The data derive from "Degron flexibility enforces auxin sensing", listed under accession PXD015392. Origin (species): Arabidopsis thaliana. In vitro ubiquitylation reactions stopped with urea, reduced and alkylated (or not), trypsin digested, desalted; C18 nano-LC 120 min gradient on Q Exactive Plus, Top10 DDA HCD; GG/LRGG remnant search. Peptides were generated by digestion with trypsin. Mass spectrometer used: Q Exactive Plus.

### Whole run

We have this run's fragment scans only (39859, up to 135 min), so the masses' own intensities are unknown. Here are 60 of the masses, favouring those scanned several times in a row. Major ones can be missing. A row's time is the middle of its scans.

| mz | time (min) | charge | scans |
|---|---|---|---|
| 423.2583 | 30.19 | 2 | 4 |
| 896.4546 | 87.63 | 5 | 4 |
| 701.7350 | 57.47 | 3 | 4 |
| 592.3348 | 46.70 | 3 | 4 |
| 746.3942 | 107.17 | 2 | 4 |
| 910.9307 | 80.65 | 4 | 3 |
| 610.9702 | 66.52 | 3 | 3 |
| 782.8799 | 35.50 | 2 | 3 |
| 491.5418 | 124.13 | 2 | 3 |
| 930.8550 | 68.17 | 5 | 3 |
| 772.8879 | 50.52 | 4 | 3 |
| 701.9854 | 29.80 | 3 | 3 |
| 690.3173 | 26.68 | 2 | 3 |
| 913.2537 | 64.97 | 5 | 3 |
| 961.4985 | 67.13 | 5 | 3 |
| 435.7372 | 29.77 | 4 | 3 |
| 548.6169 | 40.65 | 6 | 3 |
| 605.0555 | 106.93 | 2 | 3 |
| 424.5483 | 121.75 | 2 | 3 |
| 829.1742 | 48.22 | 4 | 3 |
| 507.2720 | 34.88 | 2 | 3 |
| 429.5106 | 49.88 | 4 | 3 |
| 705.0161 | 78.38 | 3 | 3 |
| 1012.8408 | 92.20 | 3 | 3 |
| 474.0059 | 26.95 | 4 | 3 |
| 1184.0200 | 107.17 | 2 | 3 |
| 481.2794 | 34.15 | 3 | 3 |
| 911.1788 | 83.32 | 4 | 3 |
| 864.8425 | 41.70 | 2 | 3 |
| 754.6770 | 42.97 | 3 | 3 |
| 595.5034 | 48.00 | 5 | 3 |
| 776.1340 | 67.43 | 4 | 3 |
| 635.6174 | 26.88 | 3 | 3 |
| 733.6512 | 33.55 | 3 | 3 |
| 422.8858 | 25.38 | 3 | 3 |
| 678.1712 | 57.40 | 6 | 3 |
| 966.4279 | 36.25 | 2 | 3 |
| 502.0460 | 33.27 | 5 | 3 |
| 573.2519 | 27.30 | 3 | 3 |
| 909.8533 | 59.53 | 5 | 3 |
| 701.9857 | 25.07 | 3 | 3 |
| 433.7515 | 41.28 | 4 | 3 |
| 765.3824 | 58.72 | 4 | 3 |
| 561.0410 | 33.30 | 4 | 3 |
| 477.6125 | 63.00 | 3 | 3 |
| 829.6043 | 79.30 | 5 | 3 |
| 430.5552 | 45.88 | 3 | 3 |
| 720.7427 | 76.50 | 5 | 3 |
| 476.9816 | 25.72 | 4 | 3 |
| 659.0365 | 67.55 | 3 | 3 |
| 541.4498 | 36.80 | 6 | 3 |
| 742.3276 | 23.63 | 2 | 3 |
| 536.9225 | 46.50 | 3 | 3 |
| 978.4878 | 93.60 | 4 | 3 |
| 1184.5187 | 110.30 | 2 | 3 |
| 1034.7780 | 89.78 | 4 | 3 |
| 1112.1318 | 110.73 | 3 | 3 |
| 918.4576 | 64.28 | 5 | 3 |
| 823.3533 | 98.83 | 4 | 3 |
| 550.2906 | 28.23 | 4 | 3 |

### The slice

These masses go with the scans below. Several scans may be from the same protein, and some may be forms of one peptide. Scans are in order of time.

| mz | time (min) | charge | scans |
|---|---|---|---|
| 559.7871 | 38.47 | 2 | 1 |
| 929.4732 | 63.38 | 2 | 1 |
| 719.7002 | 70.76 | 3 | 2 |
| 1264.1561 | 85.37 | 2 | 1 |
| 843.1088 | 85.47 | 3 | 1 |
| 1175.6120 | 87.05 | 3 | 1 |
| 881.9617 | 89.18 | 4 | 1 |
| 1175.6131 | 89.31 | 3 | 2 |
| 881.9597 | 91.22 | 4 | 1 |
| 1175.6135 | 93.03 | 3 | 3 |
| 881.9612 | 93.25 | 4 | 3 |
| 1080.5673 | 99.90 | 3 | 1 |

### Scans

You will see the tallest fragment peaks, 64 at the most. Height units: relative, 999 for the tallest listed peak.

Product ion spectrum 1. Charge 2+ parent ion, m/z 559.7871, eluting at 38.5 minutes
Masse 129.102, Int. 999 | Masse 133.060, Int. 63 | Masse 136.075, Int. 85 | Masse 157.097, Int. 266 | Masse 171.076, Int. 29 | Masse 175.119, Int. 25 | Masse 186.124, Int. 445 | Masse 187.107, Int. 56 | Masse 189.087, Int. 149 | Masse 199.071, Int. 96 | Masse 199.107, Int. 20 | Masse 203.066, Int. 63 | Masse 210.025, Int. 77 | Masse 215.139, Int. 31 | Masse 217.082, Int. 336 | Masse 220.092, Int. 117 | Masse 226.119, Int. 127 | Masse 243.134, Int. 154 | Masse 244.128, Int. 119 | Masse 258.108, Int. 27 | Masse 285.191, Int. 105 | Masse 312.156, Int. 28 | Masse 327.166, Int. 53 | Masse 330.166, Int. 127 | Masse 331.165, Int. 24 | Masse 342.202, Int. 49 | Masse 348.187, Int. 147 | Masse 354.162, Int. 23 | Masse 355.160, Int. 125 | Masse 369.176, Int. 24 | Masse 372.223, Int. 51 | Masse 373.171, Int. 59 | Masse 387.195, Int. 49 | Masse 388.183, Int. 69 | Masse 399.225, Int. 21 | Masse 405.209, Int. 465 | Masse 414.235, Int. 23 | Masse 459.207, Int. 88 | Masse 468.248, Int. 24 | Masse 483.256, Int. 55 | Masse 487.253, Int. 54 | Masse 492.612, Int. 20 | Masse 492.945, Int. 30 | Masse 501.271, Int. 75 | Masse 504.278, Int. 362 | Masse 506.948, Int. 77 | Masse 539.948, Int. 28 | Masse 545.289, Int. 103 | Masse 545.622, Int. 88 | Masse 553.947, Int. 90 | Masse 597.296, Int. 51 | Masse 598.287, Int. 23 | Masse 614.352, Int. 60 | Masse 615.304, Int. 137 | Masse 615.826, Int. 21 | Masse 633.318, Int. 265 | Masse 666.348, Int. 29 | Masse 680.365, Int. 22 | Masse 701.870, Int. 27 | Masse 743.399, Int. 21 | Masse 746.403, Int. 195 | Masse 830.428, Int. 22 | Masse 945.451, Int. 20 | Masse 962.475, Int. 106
What it could be:
  GVSELEVGKSN, 0.99
Protein: Auxin-responsive protein IAA12 (IAA12, Q38830)
Marked peaks: 129.10 is a2, 133.06 is y1, 157.10 is b2, 186.12 is int. GK, 187.11 is int. VS, 189.09 is int. SE-28, 199.07 is int. SE-18, 203.07 is y2-17, 215.14 is int. EL-28, 217.08 is int. SE, 220.09 is y2, 226.12 is b3-18, 243.13 is int. EL, 244.13 is b3, 285.19 is int. VGK, 312.16 is int. SEL-18, 330.17 is int. SEL, 342.20 is int. LEV, 348.19 is y3, 355.16 is b4-18, 372.22 is int. VGKS, 373.17 is b4, 387.20 is y4-18, 388.18 is y4-17, 399.23 is int. LEVG, 405.21 is y4, 414.24 is int. EVGK, 459.21 is int. SELE, 468.25 is b5-18, 487.25 is y5-17, 504.28 is y5, 615.30 is b6, 633.32 is y6, 746.40 is y7, 945.45 is y9-17, 962.48 is y9

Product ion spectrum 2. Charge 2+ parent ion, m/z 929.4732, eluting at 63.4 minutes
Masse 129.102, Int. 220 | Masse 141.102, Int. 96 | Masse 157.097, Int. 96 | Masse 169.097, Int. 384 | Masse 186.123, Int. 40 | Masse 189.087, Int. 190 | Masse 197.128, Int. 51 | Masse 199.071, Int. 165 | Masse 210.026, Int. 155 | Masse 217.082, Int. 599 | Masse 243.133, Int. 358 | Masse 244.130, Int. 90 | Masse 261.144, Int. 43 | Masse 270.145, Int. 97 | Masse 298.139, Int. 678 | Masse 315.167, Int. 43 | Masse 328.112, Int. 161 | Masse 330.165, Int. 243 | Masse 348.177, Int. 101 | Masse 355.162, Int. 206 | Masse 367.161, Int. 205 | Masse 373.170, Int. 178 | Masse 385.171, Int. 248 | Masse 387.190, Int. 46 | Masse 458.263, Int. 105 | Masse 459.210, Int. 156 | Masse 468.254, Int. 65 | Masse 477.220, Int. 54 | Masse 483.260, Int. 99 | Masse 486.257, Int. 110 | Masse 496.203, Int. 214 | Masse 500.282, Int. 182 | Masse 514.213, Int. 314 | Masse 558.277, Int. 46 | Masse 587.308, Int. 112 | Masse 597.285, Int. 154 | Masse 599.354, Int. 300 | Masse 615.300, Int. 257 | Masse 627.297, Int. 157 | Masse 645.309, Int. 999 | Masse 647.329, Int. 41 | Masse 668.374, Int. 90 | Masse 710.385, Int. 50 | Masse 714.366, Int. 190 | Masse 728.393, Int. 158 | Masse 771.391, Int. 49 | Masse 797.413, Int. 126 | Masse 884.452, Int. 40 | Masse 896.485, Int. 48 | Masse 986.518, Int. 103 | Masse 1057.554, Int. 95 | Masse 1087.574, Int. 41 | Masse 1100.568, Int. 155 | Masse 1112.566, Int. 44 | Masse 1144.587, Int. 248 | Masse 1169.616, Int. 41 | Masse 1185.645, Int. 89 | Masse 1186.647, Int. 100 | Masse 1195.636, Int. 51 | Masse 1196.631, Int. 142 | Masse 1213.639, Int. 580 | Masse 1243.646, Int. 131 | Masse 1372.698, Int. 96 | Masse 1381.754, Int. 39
Compared with scan 1, the neutral mass is about 739.37 Da heavier. Recurring here: that scan's b2, b3, b4 and b6. Moved by the same mass: scan 1's y3 to 1087.57 (y10 here), y4 to 1144.59 (y11 here), y5 to 1243.65 (y12 here), y6 to 1372.70 (y13 here).
What it could be:
  GVSELEVGKSNLPAESEL, 0.99
Protein: Auxin-responsive protein IAA12 (IAA12, Q38830)
Marked peaks: 129.10 is a2, 141.10 is int. PA-28, 157.10 is b2, 169.10 is int. PA, 186.12 is int. GK, 189.09 is int. SE-28, 199.07 is int. SE-18, 217.08 is int. SE, 243.13 is y2-18, 244.13 is b3, 261.14 is y2, 298.14 is int. PAE, 315.17 is int. SNL, 330.17 is y3-18, 348.18 is y3, 355.16 is b4-18, 373.17 is b4, 385.17 is int. PAES, 458.26 is a5, 459.21 is y4-18, 468.25 is b5-18, 477.22 is y4, 486.26 is b5, 514.21 is int. PAESE, 587.31 is a6, 597.29 is b6-18, 615.30 is b6, 627.30 is y6-18, 645.31 is y6, 647.33 is b13-17^2+, 714.37 is b7, 771.39 is b8, 986.52 is b10, 1087.57 is y10, 1100.57 is b11, 1144.59 is y11, 1185.65 is a12, 1186.65 is a12 isotope, 1195.64 is b12-18, 1196.63 is b12-17, 1213.64 is b12, 1243.65 is y12, 1372.70 is y13, 1381.75 is b14

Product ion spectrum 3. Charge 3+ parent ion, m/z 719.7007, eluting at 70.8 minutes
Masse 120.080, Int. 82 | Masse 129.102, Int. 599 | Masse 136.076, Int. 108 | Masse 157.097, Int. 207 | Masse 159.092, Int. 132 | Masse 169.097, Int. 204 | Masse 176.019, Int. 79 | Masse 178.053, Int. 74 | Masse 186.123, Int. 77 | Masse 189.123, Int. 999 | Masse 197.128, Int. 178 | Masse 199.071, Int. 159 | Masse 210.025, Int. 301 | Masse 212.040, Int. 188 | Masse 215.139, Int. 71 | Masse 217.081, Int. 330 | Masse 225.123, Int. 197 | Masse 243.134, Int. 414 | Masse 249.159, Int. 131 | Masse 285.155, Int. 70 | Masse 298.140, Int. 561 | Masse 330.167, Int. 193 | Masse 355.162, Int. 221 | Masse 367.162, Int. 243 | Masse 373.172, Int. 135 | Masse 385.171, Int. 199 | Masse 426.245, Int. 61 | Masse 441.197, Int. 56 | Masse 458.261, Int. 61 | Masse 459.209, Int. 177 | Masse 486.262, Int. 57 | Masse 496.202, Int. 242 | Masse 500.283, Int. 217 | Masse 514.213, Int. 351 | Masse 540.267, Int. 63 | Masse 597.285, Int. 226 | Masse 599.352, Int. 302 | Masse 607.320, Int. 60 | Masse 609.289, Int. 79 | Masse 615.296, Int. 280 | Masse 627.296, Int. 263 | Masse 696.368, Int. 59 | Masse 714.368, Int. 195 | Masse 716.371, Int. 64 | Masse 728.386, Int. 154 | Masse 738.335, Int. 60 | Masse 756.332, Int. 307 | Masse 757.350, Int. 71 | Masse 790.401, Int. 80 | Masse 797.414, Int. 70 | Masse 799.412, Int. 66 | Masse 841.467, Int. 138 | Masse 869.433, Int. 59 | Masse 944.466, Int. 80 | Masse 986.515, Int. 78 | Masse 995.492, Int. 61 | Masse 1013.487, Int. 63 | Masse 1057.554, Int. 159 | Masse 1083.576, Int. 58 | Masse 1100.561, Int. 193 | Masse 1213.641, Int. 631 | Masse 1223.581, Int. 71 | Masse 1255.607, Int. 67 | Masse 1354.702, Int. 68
Relative to scan 2, this peptide measures about 299.15 Da heavier. The peaks in common include scan 2's b2, b4, b5, b6, b7, b10, b11 and b12. Shifted by that mass: that scan's y6 to 944.47 (y9 here).
What it could be:
  GVSELEVGKSNLPAESELELG, 0.99
Protein: Auxin-responsive protein IAA12 (IAA12, Q38830)
Marked peaks: 129.10 is a2, 157.10 is b2, 189.12 is y2, 298.14 is int. PAE, 330.17 is int. SEL, 355.16 is b4-18, 373.17 is b4, 385.17 is int. PAES, 458.26 is a5, 459.21 is int. SELE, 486.26 is b5, 514.21 is int. PAESE, 597.29 is b6-18, 607.32 is b12^2+, 615.30 is b6, 627.30 is int. PAESEL, 696.37 is b7-18, 714.37 is b7, 790.40 is b16-18^2+, 799.41 is b16^2+, 944.47 is y9, 986.52 is b10, 1057.55 is y10, 1100.56 is b11, 1213.64 is b12

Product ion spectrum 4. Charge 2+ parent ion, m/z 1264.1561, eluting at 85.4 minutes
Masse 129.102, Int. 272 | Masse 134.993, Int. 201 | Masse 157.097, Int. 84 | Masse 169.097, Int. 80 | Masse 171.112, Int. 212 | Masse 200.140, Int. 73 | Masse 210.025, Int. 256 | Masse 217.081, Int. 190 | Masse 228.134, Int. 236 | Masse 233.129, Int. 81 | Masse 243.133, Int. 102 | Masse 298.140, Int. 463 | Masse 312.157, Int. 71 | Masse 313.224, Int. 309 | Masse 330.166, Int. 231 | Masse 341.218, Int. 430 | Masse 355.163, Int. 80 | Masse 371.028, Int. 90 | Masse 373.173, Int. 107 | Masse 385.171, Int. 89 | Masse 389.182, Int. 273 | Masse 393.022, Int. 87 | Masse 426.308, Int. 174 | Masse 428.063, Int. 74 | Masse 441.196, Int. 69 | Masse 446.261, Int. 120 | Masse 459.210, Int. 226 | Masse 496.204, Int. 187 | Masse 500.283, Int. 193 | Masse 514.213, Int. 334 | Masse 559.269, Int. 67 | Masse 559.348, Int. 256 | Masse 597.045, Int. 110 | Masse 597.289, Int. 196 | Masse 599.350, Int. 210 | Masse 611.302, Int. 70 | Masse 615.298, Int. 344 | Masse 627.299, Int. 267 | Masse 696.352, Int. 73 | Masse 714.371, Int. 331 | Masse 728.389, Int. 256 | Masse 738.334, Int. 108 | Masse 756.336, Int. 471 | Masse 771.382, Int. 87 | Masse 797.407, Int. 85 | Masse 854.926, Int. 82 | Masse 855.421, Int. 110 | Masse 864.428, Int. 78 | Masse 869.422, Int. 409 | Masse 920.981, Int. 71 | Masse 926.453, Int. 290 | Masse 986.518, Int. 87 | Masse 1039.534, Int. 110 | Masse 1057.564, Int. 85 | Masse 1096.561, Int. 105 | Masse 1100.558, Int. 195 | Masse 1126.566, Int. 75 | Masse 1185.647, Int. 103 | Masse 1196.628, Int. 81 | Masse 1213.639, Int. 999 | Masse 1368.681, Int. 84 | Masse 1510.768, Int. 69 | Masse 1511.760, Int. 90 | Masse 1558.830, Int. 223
Against scan 3, the neutral mass is about 370.22 Da heavier. Shared peaks include that scan's b2, b4, b6, b7, b10, b11 and b12. Moved by the same mass: that scan's y2 to 559.35 (y6 here).
What it could be:
  GVSELEVGKSNLPAESELELGLGLS, 0.99
Protein: Auxin-responsive protein IAA12 (IAA12, Q38830)
Marked peaks: 129.10 is a2, 157.10 is b2, 228.13 is int. GLG, 298.14 is int. PAE, 312.16 is int. SEL-18, 330.17 is int. SEL, 341.22 is int. LGLG, 355.16 is b4-18, 373.17 is b4, 385.17 is int. PAES, 446.26 is y5, 459.21 is int. SELE, 514.21 is int. PAESE, 559.35 is y6, 597.29 is b6-18, 615.30 is b6, 627.30 is int. PAESEL, 696.35 is b7-18, 714.37 is b7, 771.38 is b8, 854.93 is b17-18^2+, 855.42 is b17-17^2+, 986.52 is b10, 1100.56 is b11, 1126.57 is b22^2+, 1185.65 is a12, 1196.63 is b12-17, 1213.64 is b12, 1510.77 is b15, 1511.76 is b15 isotope

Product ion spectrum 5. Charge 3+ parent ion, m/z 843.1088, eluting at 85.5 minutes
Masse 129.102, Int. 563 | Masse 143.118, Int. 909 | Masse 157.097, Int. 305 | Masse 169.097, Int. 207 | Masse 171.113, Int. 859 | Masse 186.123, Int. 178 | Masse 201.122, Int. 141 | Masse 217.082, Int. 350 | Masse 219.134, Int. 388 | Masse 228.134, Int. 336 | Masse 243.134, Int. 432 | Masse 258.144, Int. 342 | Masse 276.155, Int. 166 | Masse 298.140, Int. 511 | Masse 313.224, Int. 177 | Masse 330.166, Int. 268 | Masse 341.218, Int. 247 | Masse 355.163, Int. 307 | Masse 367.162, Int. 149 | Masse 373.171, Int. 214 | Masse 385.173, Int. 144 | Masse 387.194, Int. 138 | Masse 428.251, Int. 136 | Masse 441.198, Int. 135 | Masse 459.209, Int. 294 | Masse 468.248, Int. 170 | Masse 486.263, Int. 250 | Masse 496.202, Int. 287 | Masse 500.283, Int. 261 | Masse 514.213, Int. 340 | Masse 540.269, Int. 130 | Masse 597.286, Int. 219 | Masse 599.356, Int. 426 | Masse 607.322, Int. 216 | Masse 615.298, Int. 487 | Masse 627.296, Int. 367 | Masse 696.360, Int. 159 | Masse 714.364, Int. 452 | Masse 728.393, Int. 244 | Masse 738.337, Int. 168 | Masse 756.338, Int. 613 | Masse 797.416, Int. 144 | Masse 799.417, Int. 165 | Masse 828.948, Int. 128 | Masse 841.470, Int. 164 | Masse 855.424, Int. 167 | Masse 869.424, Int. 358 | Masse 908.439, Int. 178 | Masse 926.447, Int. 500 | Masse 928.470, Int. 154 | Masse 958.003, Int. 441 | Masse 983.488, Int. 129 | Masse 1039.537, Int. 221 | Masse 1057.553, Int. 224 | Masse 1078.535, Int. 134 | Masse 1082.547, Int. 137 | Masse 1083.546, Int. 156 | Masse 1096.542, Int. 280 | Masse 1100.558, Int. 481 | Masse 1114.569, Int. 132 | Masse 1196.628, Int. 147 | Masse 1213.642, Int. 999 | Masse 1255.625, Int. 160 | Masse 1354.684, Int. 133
The same neutral mass as scan 4, at another charge and at about the same time. Shared peaks include scan 4's b2, b4, b6, b7, b11 and b12.
What it could be:
  GVSELEVGKSNLPAESELELGLGLS, 0.90
Protein: Auxin-responsive protein IAA12 (IAA12, Q38830)
Marked peaks: 129.10 is a2, 157.10 is b2, 201.12 is y2-18, 219.13 is y2, 228.13 is int. GLG, 258.14 is y3-18, 276.16 is y3, 298.14 is int. PAE, 330.17 is int. SEL, 341.22 is int. LGLG, 355.16 is b4-18, 373.17 is b4, 385.17 is int. PAES, 428.25 is y5-18, 459.21 is int. SELE, 468.25 is b5-18, 514.21 is int. PAESE, 597.29 is b6-18, 607.32 is b12^2+, 615.30 is b6, 627.30 is int. PAESEL, 696.36 is b7-18, 714.36 is b7, 1082.55 is b11-18, 1083.55 is b11-18 isotope, 1100.56 is b11, 1213.64 is b12

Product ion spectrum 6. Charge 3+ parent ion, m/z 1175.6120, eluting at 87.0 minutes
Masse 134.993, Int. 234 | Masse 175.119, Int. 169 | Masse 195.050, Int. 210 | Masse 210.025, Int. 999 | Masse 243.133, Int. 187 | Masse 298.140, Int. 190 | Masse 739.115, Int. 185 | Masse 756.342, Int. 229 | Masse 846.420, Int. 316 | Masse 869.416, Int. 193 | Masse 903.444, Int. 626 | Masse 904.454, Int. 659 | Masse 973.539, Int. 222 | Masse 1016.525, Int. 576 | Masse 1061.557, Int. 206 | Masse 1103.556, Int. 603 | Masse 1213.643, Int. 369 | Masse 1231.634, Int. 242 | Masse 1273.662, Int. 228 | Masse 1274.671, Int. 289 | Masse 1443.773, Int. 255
What it could be:
  GVSELEVGKSNLPAESELELGLGLSLGGGAWK(+43.01)ER, 0.40
  anything else, 0.60
Protein: Auxin-responsive protein IAA12 (IAA12, Q38830), if the peptide is right
Marked peaks: 175.12 is y1, 243.13 is int. EL, 298.14 is int. PAE, 846.42 is y7, 903.44 is y8, 904.45 is y8 isotope, 1016.53 is y9, 1103.56 is y10, 1213.64 is b12, 1273.66 is y12, 1274.67 is y12 isotope, 1443.77 is y14

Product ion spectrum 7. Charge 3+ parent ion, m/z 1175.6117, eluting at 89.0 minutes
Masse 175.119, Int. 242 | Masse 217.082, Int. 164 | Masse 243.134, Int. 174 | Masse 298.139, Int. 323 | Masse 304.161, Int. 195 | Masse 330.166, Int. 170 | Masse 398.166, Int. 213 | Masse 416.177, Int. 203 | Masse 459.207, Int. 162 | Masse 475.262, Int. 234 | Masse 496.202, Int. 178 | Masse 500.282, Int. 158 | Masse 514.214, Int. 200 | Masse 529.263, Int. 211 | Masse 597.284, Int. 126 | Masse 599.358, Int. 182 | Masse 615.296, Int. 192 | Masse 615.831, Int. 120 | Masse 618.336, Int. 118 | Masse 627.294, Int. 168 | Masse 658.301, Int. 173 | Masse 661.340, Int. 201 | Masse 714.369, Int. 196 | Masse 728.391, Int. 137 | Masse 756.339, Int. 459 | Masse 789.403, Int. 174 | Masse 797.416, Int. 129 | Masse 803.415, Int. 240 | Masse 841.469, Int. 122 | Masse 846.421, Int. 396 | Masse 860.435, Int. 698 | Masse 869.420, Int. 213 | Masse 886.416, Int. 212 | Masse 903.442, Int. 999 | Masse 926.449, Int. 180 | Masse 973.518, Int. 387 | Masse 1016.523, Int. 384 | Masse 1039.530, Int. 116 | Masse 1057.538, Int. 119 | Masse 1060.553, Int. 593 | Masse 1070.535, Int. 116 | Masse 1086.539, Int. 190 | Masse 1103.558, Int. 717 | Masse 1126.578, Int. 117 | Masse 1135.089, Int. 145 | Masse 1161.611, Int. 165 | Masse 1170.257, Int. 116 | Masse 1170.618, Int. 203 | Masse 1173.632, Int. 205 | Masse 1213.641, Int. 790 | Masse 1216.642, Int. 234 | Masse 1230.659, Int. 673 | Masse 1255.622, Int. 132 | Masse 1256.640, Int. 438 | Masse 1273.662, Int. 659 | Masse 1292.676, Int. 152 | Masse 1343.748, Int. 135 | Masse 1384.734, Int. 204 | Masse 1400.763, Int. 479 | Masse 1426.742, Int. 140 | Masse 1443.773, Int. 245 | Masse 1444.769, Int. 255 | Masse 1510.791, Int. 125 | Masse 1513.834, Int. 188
What it could be:
  (+43.01)-GVSELEVGKSNLPAESELELGLGLSLGGGAWKER, 0.65
  anything else, 0.35
Protein: Auxin-responsive protein IAA12 (IAA12, Q38830), if the peptide is right
Marked peaks: 175.12 is y1, 217.08 is int. SE, 243.13 is int. EL, 298.14 is int. PAE, 304.16 is y2, 330.17 is int. SEL, 398.17 is b4-18, 416.18 is b4, 459.21 is int. SELE, 514.21 is int. PAESE, 529.26 is b5, 615.83 is y12^2+, 618.34 is y4, 627.29 is int. PAESEL, 658.30 is b6, 728.39 is y6-18, 803.42 is y7, 860.44 is y8, 973.52 is y9, 1060.55 is y10, 1126.58 is y22-17^2+, 1135.09 is y22^2+, 1173.63 is y11, 1213.64 is y12-17, 1230.66 is y12, 1256.64 is b12, 1343.75 is y13, 1384.73 is y27^2+, 1400.76 is y14, 1513.83 is y15

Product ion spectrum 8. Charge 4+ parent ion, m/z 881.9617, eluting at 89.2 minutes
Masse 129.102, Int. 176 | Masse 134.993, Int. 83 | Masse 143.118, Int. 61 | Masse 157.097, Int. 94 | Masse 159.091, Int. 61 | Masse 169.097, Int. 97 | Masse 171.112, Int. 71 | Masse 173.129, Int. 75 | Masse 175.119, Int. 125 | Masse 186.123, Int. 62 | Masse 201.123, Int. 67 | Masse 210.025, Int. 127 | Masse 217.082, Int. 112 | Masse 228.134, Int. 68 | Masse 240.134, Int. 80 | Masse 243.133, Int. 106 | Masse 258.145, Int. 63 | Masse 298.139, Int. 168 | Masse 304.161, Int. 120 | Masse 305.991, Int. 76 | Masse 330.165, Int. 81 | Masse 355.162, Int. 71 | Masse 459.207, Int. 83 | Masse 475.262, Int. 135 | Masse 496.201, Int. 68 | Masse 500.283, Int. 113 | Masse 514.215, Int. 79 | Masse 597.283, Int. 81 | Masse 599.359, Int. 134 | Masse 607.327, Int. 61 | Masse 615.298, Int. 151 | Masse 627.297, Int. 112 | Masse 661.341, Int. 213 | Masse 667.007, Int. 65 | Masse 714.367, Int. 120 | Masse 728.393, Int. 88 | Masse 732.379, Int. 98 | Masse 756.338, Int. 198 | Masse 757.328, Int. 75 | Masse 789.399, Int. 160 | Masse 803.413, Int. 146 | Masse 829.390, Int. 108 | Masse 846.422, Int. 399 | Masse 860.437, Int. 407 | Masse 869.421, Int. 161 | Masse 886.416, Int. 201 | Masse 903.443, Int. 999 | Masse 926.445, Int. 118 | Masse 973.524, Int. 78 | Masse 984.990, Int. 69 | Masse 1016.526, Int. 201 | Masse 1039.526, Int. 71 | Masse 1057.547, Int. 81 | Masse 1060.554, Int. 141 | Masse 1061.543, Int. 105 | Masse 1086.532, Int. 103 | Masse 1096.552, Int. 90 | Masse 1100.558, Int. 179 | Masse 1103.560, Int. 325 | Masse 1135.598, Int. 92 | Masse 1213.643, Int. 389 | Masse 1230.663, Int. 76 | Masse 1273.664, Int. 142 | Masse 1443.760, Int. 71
Against scan 5, the neutral mass is about 997.51 Da heavier. Shared peaks include that scan's b2, b6, b7, b11, b12 and b12^2+. Shifted by that mass: scan 5's y3 to 1273.66 (y12 here).
What it could be:
  GVSELEVGKSNLPAESELELGLGLSLGGGAWK(+43.01)ER, 0.90
Protein: Auxin-responsive protein IAA12 (IAA12, Q38830)
Marked peaks: 129.10 is a2, 143.12 is int. LG-28, 157.10 is b2, 159.09 is y3^3+, 169.10 is int. PA, 171.11 is int. LG, 173.13 is int. LS-28, 175.12 is y1, 186.12 is int. GK, 201.12 is int. LS, 217.08 is int. SE, 228.13 is int. NL, 240.13 is int. GLS-18, 243.13 is int. EL, 258.15 is int. GLS, 298.14 is int. PAE, 304.16 is y2, 330.17 is int. SEL, 355.16 is b4-18, 459.21 is int. SELE, 475.26 is y3, 514.22 is int. PAESE, 597.28 is b6-18, 607.33 is b12^2+, 615.30 is b6, 627.30 is int. PAESEL, 661.34 is y4, 714.37 is b7, 732.38 is y5, 789.40 is y6, 829.39 is y7-17, 846.42 is y7, 886.42 is y8-17, 903.44 is y8, 984.99 is b19^2+, 1016.53 is y9, 1086.53 is y10-17, 1100.56 is b11, 1103.56 is y10, 1213.64 is b12, 1273.66 is y12, 1443.76 is y14

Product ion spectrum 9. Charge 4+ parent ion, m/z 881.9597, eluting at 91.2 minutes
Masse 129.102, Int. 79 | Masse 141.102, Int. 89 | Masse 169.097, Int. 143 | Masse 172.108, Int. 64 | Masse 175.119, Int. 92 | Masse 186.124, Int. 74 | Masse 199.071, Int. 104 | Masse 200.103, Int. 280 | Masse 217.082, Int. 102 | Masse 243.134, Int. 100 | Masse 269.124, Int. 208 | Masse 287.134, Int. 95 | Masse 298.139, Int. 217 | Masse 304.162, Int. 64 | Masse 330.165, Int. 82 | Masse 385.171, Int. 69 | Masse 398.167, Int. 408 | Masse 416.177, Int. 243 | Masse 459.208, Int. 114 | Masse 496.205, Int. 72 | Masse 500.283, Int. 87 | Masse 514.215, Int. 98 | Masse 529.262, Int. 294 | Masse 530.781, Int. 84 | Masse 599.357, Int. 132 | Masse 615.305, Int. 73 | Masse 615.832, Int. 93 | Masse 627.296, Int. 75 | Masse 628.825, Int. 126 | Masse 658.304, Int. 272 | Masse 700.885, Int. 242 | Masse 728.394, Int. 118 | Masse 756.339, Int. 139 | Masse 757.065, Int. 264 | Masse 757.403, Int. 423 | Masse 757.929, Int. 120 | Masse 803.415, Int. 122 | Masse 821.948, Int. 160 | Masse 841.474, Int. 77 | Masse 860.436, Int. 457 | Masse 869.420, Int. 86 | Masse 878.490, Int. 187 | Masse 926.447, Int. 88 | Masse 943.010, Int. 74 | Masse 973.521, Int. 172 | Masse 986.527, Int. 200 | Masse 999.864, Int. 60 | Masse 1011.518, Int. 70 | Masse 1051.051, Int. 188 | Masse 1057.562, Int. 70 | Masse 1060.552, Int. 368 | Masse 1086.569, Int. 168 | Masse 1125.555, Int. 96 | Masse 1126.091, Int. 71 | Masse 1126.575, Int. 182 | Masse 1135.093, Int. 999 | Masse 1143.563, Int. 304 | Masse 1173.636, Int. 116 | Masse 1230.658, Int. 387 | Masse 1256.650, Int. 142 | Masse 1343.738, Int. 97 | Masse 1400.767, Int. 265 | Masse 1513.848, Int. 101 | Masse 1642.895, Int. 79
What it could be:
  (+43.01)-GVSELEVGKSNLPAESELELGLGLSLGGGAWKER, 0.85
  anything else, 0.15
Protein: Auxin-responsive protein IAA12 (IAA12, Q38830)
Marked peaks: 141.10 is int. PA-28, 169.10 is int. PA, 172.11 is a2, 175.12 is y1, 186.12 is int. GK, 199.07 is int. SE-18, 200.10 is b2, 217.08 is int. SE, 243.13 is int. EL, 269.12 is b3-18, 287.13 is b3, 298.14 is int. PAE, 304.16 is y2, 330.17 is int. SEL, 385.17 is int. PAES, 398.17 is b4-18, 416.18 is b4, 459.21 is int. SELE, 514.22 is int. PAESE, 529.26 is b5, 530.78 is y10^2+, 615.83 is y12^2+, 627.30 is int. PAESEL, 628.83 is b12^2+, 658.30 is b6, 700.89 is y14^2+, 757.07 is y22^3+, 757.40 is y22^3+ isotope, 803.42 is y7, 821.95 is y16^2+, 860.44 is y8, 878.49 is y17^2+, 943.01 is y18^2+, 973.52 is y9, 986.53 is y19^2+, 1011.52 is b10-18, 1051.05 is y20^2+, 1060.55 is y10, 1086.57 is y21^2+, 1125.56 is b11-18, 1126.09 is y22-18^2+, 1126.58 is y22-17^2+, 1135.09 is y22^2+, 1143.56 is b11, 1173.64 is y11, 1230.66 is y12, 1256.65 is b12, 1343.74 is y13, 1400.77 is y14, 1513.85 is y15, 1642.90 is y16

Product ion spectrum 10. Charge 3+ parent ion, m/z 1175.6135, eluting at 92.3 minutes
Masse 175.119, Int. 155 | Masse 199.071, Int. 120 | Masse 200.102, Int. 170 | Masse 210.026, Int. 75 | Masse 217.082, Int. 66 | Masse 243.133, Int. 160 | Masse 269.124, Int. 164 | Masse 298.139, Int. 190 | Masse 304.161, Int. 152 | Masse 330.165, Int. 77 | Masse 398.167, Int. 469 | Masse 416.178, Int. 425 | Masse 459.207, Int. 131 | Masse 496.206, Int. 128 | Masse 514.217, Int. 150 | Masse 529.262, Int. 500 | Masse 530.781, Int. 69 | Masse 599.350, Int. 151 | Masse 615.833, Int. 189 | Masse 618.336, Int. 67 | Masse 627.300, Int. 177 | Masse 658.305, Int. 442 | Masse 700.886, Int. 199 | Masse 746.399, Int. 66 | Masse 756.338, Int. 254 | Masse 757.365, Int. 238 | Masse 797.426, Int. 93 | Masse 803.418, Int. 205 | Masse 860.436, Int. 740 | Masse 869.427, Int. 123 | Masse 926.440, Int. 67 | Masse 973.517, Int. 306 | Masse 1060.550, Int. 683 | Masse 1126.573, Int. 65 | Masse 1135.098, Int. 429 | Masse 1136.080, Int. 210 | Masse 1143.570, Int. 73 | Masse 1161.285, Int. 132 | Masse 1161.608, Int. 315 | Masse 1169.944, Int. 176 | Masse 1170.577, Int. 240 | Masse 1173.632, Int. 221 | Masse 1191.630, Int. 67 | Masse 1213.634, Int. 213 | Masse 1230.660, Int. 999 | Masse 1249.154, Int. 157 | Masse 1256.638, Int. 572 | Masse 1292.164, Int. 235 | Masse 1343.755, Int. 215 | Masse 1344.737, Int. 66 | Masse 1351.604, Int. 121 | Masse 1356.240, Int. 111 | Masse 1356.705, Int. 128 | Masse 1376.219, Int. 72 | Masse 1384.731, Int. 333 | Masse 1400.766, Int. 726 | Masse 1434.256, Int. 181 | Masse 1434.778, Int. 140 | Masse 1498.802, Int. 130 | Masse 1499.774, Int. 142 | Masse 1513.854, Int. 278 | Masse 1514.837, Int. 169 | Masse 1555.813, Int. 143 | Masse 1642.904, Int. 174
The same neutral mass as scan 9, at another charge. Shared peaks include that scan's y12, y12^2+, y13, y14, y14^2+, y15, y16 and y22^2+.
What it could be:
  (+43.01)-GVSELEVGKSNLPAESELELGLGLSLGGGAWKER, 0.90
Protein: Auxin-responsive protein IAA12 (IAA12, Q38830)
Marked peaks: 175.12 is y1, 199.07 is int. SE-18, 200.10 is b2, 217.08 is int. SE, 243.13 is int. EL, 269.12 is b3-18, 298.14 is int. PAE, 304.16 is y2, 330.17 is int. SEL, 398.17 is b4-18, 416.18 is b4, 459.21 is int. SELE, 514.22 is int. PAESE, 529.26 is b5, 530.78 is y10^2+, 615.83 is y12^2+, 618.34 is y4, 627.30 is int. PAESEL, 658.31 is b6, 700.89 is y14^2+, 746.40 is y6, 757.37 is b7, 803.42 is y7, 860.44 is y8, 973.52 is y9, 1060.55 is y10, 1126.57 is y22-17^2+, 1135.10 is y22^2+, 1143.57 is b11, 1169.94 is precursor-17^3+, 1173.63 is y11, 1191.63 is y23^2+, 1213.63 is y12-17, 1230.66 is y12, 1256.64 is b12, 1292.16 is y25^2+, 1343.76 is y13, 1356.24 is y26^2+, 1376.22 is y27-17^2+, 1384.73 is y27^2+, 1400.77 is y14, 1434.26 is y28^2+, 1498.80 is y29^2+, 1513.85 is y15, 1642.90 is y16

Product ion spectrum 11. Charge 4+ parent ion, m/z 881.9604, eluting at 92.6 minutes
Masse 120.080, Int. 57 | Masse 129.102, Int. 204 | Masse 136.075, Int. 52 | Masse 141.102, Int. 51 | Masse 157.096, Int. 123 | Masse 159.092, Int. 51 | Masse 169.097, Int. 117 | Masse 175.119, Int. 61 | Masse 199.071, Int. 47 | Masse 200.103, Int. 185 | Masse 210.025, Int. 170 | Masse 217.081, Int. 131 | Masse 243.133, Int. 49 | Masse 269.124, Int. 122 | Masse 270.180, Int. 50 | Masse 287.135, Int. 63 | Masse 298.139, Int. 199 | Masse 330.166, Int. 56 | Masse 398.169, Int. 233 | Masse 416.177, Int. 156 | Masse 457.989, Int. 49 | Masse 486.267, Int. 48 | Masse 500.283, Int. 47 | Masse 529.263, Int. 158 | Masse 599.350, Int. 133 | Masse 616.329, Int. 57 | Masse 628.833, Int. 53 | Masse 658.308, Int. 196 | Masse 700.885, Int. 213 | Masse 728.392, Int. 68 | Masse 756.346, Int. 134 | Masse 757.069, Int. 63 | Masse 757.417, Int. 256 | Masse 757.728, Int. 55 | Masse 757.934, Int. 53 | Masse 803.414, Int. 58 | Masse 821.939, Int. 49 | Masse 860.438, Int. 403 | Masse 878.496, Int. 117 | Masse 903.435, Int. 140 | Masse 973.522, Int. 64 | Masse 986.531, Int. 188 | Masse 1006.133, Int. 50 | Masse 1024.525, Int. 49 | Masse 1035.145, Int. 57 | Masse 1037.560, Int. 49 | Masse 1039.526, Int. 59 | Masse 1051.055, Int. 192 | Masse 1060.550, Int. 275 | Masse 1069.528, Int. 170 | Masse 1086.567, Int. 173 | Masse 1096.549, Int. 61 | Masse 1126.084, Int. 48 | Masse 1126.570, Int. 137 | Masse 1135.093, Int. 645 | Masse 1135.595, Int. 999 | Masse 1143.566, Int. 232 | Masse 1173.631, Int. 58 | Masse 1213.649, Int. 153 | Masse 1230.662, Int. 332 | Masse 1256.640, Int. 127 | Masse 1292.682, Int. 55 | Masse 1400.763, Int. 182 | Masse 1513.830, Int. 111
Same precursor as scan 9. Recurring here: that scan's y15, y16^2+, y17^2+, y19^2+, y20^2+, y21^2+, y22^2+ and y22^3+.
What it could be:
  (+43.01)-GVSELEVGKSNLPAESELELGLGLSLGGGAWKER, 0.85
  anything else, 0.15
Protein: Auxin-responsive protein IAA12 (IAA12, Q38830)
Marked peaks: 129.10 is int. VG-28, 141.10 is int. PA-28, 157.10 is int. VG, 159.09 is imm. W, 169.10 is int. PA, 175.12 is y1, 199.07 is int. SE-18, 200.10 is b2, 217.08 is int. SE, 243.13 is int. EL, 269.12 is b3-18, 287.14 is b3, 298.14 is int. PAE, 330.17 is int. SEL, 398.17 is b4-18, 416.18 is b4, 529.26 is b5, 628.83 is b12^2+, 658.31 is b6, 700.89 is y14^2+, 728.39 is y6-18, 757.07 is y22^3+, 757.42 is y15^2+, 803.41 is y7, 821.94 is y16^2+, 860.44 is y8, 878.50 is y17^2+, 973.52 is y9, 986.53 is y19^2+, 1051.06 is y20^2+, 1060.55 is y10, 1086.57 is y21^2+, 1126.08 is y22-18^2+, 1126.57 is y22-17^2+, 1135.09 is y22^2+, 1135.60 is y22^2+ isotope, 1143.57 is b11, 1173.63 is y11, 1213.65 is y12-17, 1230.66 is y12, 1256.64 is b12, 1400.76 is y14, 1513.83 is y15

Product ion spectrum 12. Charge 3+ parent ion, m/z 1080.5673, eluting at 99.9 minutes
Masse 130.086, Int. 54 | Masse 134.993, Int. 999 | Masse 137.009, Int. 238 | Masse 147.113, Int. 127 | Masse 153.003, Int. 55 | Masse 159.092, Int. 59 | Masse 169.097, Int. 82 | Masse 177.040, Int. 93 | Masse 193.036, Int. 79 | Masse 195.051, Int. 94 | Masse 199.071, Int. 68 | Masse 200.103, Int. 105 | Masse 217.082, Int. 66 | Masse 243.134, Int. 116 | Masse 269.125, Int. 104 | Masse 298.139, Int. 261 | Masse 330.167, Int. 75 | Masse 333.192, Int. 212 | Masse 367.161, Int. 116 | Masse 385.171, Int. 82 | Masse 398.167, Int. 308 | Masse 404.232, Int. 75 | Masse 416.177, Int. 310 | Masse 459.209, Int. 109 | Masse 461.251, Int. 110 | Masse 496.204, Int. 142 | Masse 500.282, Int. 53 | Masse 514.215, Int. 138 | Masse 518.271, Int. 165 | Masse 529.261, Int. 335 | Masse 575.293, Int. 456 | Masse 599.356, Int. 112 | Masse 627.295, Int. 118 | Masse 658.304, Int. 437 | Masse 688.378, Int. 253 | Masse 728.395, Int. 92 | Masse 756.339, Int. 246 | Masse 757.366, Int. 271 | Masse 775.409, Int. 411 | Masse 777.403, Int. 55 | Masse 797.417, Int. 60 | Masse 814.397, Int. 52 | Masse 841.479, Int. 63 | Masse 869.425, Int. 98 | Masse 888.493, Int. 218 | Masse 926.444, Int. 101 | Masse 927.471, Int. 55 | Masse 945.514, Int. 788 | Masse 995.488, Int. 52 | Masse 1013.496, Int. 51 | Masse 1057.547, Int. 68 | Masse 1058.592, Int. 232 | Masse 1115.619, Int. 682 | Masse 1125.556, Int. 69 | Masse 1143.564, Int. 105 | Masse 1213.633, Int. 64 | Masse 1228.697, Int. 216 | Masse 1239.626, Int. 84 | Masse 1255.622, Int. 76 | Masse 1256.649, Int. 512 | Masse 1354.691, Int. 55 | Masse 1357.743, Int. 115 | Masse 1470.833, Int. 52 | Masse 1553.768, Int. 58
Relative to scan 9, this peptide measures about 285.13 Da lighter. The peaks in common include scan 9's b2, b4, b5, b6, b11 and b12. Moved by the same mass: that scan's y8 to 575.29 (y6 here), y9 to 688.38 (y7 here), y10 to 775.41 (y8 here), y11 to 888.49 (y9 here), y12 to 945.51 (y10 here).
What it could be:
  (+43.01)-GVSELEVGKSNLPAESELELGLGLSLGGGAWK, 0.90
Protein: Auxin-responsive protein IAA12 (IAA12, Q38830)
Marked peaks: 130.09 is y1-17, 147.11 is y1, 159.09 is imm. W, 169.10 is int. PA, 199.07 is int. SE-18, 200.10 is b2, 217.08 is int. SE, 243.13 is int. EL, 269.13 is b3-18, 298.14 is int. PAE, 330.17 is int. SEL, 333.19 is y2, 385.17 is int. PAES, 398.17 is b4-18, 404.23 is y3, 416.18 is b4, 459.21 is int. SELE, 461.25 is y4, 514.22 is int. PAESE, 518.27 is y5, 529.26 is b5, 575.29 is y6, 627.30 is int. PAESEL, 658.30 is b6, 688.38 is y7, 757.37 is b7, 775.41 is y8, 814.40 is b8, 888.49 is y9, 945.51 is y10, 1058.59 is y11, 1115.62 is y12, 1125.56 is b11-18, 1143.56 is b11, 1228.70 is y13, 1239.63 is b12-17, 1256.65 is b12, 1357.74 is y14, 1470.83 is y15, 1553.77 is b15

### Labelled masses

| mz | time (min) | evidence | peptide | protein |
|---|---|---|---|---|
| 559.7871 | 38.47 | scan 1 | GVSELEVGKSN | IAA12 |
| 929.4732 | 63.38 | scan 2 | GVSELEVGKSNLPAESEL | IAA12 |
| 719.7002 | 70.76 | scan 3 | GVSELEVGKSNLPAESELELG | IAA12 |
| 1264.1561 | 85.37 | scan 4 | GVSELEVGKSNLPAESELELGLGLS | IAA12 |
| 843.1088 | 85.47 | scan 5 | GVSELEVGKSNLPAESELELGLGLS | IAA12 |
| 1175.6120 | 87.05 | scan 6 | GVSELEVGKSNLPAESELELGLGLSLGGGAWK(+43.01)ER (only a guess) | IAA12, if the peptide is right |
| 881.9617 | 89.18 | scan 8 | GVSELEVGKSNLPAESELELGLGLSLGGGAWK(+43.01)ER | IAA12 |
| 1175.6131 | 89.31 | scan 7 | (+43.01)-GVSELEVGKSNLPAESELELGLGLSLGGGAWKER (uncertain) | IAA12, if the peptide is right |
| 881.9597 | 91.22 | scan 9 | (+43.01)-GVSELEVGKSNLPAESELELGLGLSLGGGAWKER | IAA12 |
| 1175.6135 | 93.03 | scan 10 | (+43.01)-GVSELEVGKSNLPAESELELGLGLSLGGGAWKER | IAA12 |
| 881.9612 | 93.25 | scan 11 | (+43.01)-GVSELEVGKSNLPAESELELGLGLSLGGGAWKER | IAA12 |
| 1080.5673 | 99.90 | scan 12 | (+43.01)-GVSELEVGKSNLPAESELELGLGLSLGGGAWK | IAA12 |

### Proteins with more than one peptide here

- Scans 1, 2, 3, 4, 5, 8, 9, 10, 11 and 12: 6 peptides of Auxin-responsive protein IAA12 (IAA12, Q38830). These scans cover residues 3-36 of its 239 residues. Scans 6 and 7 may belong here too.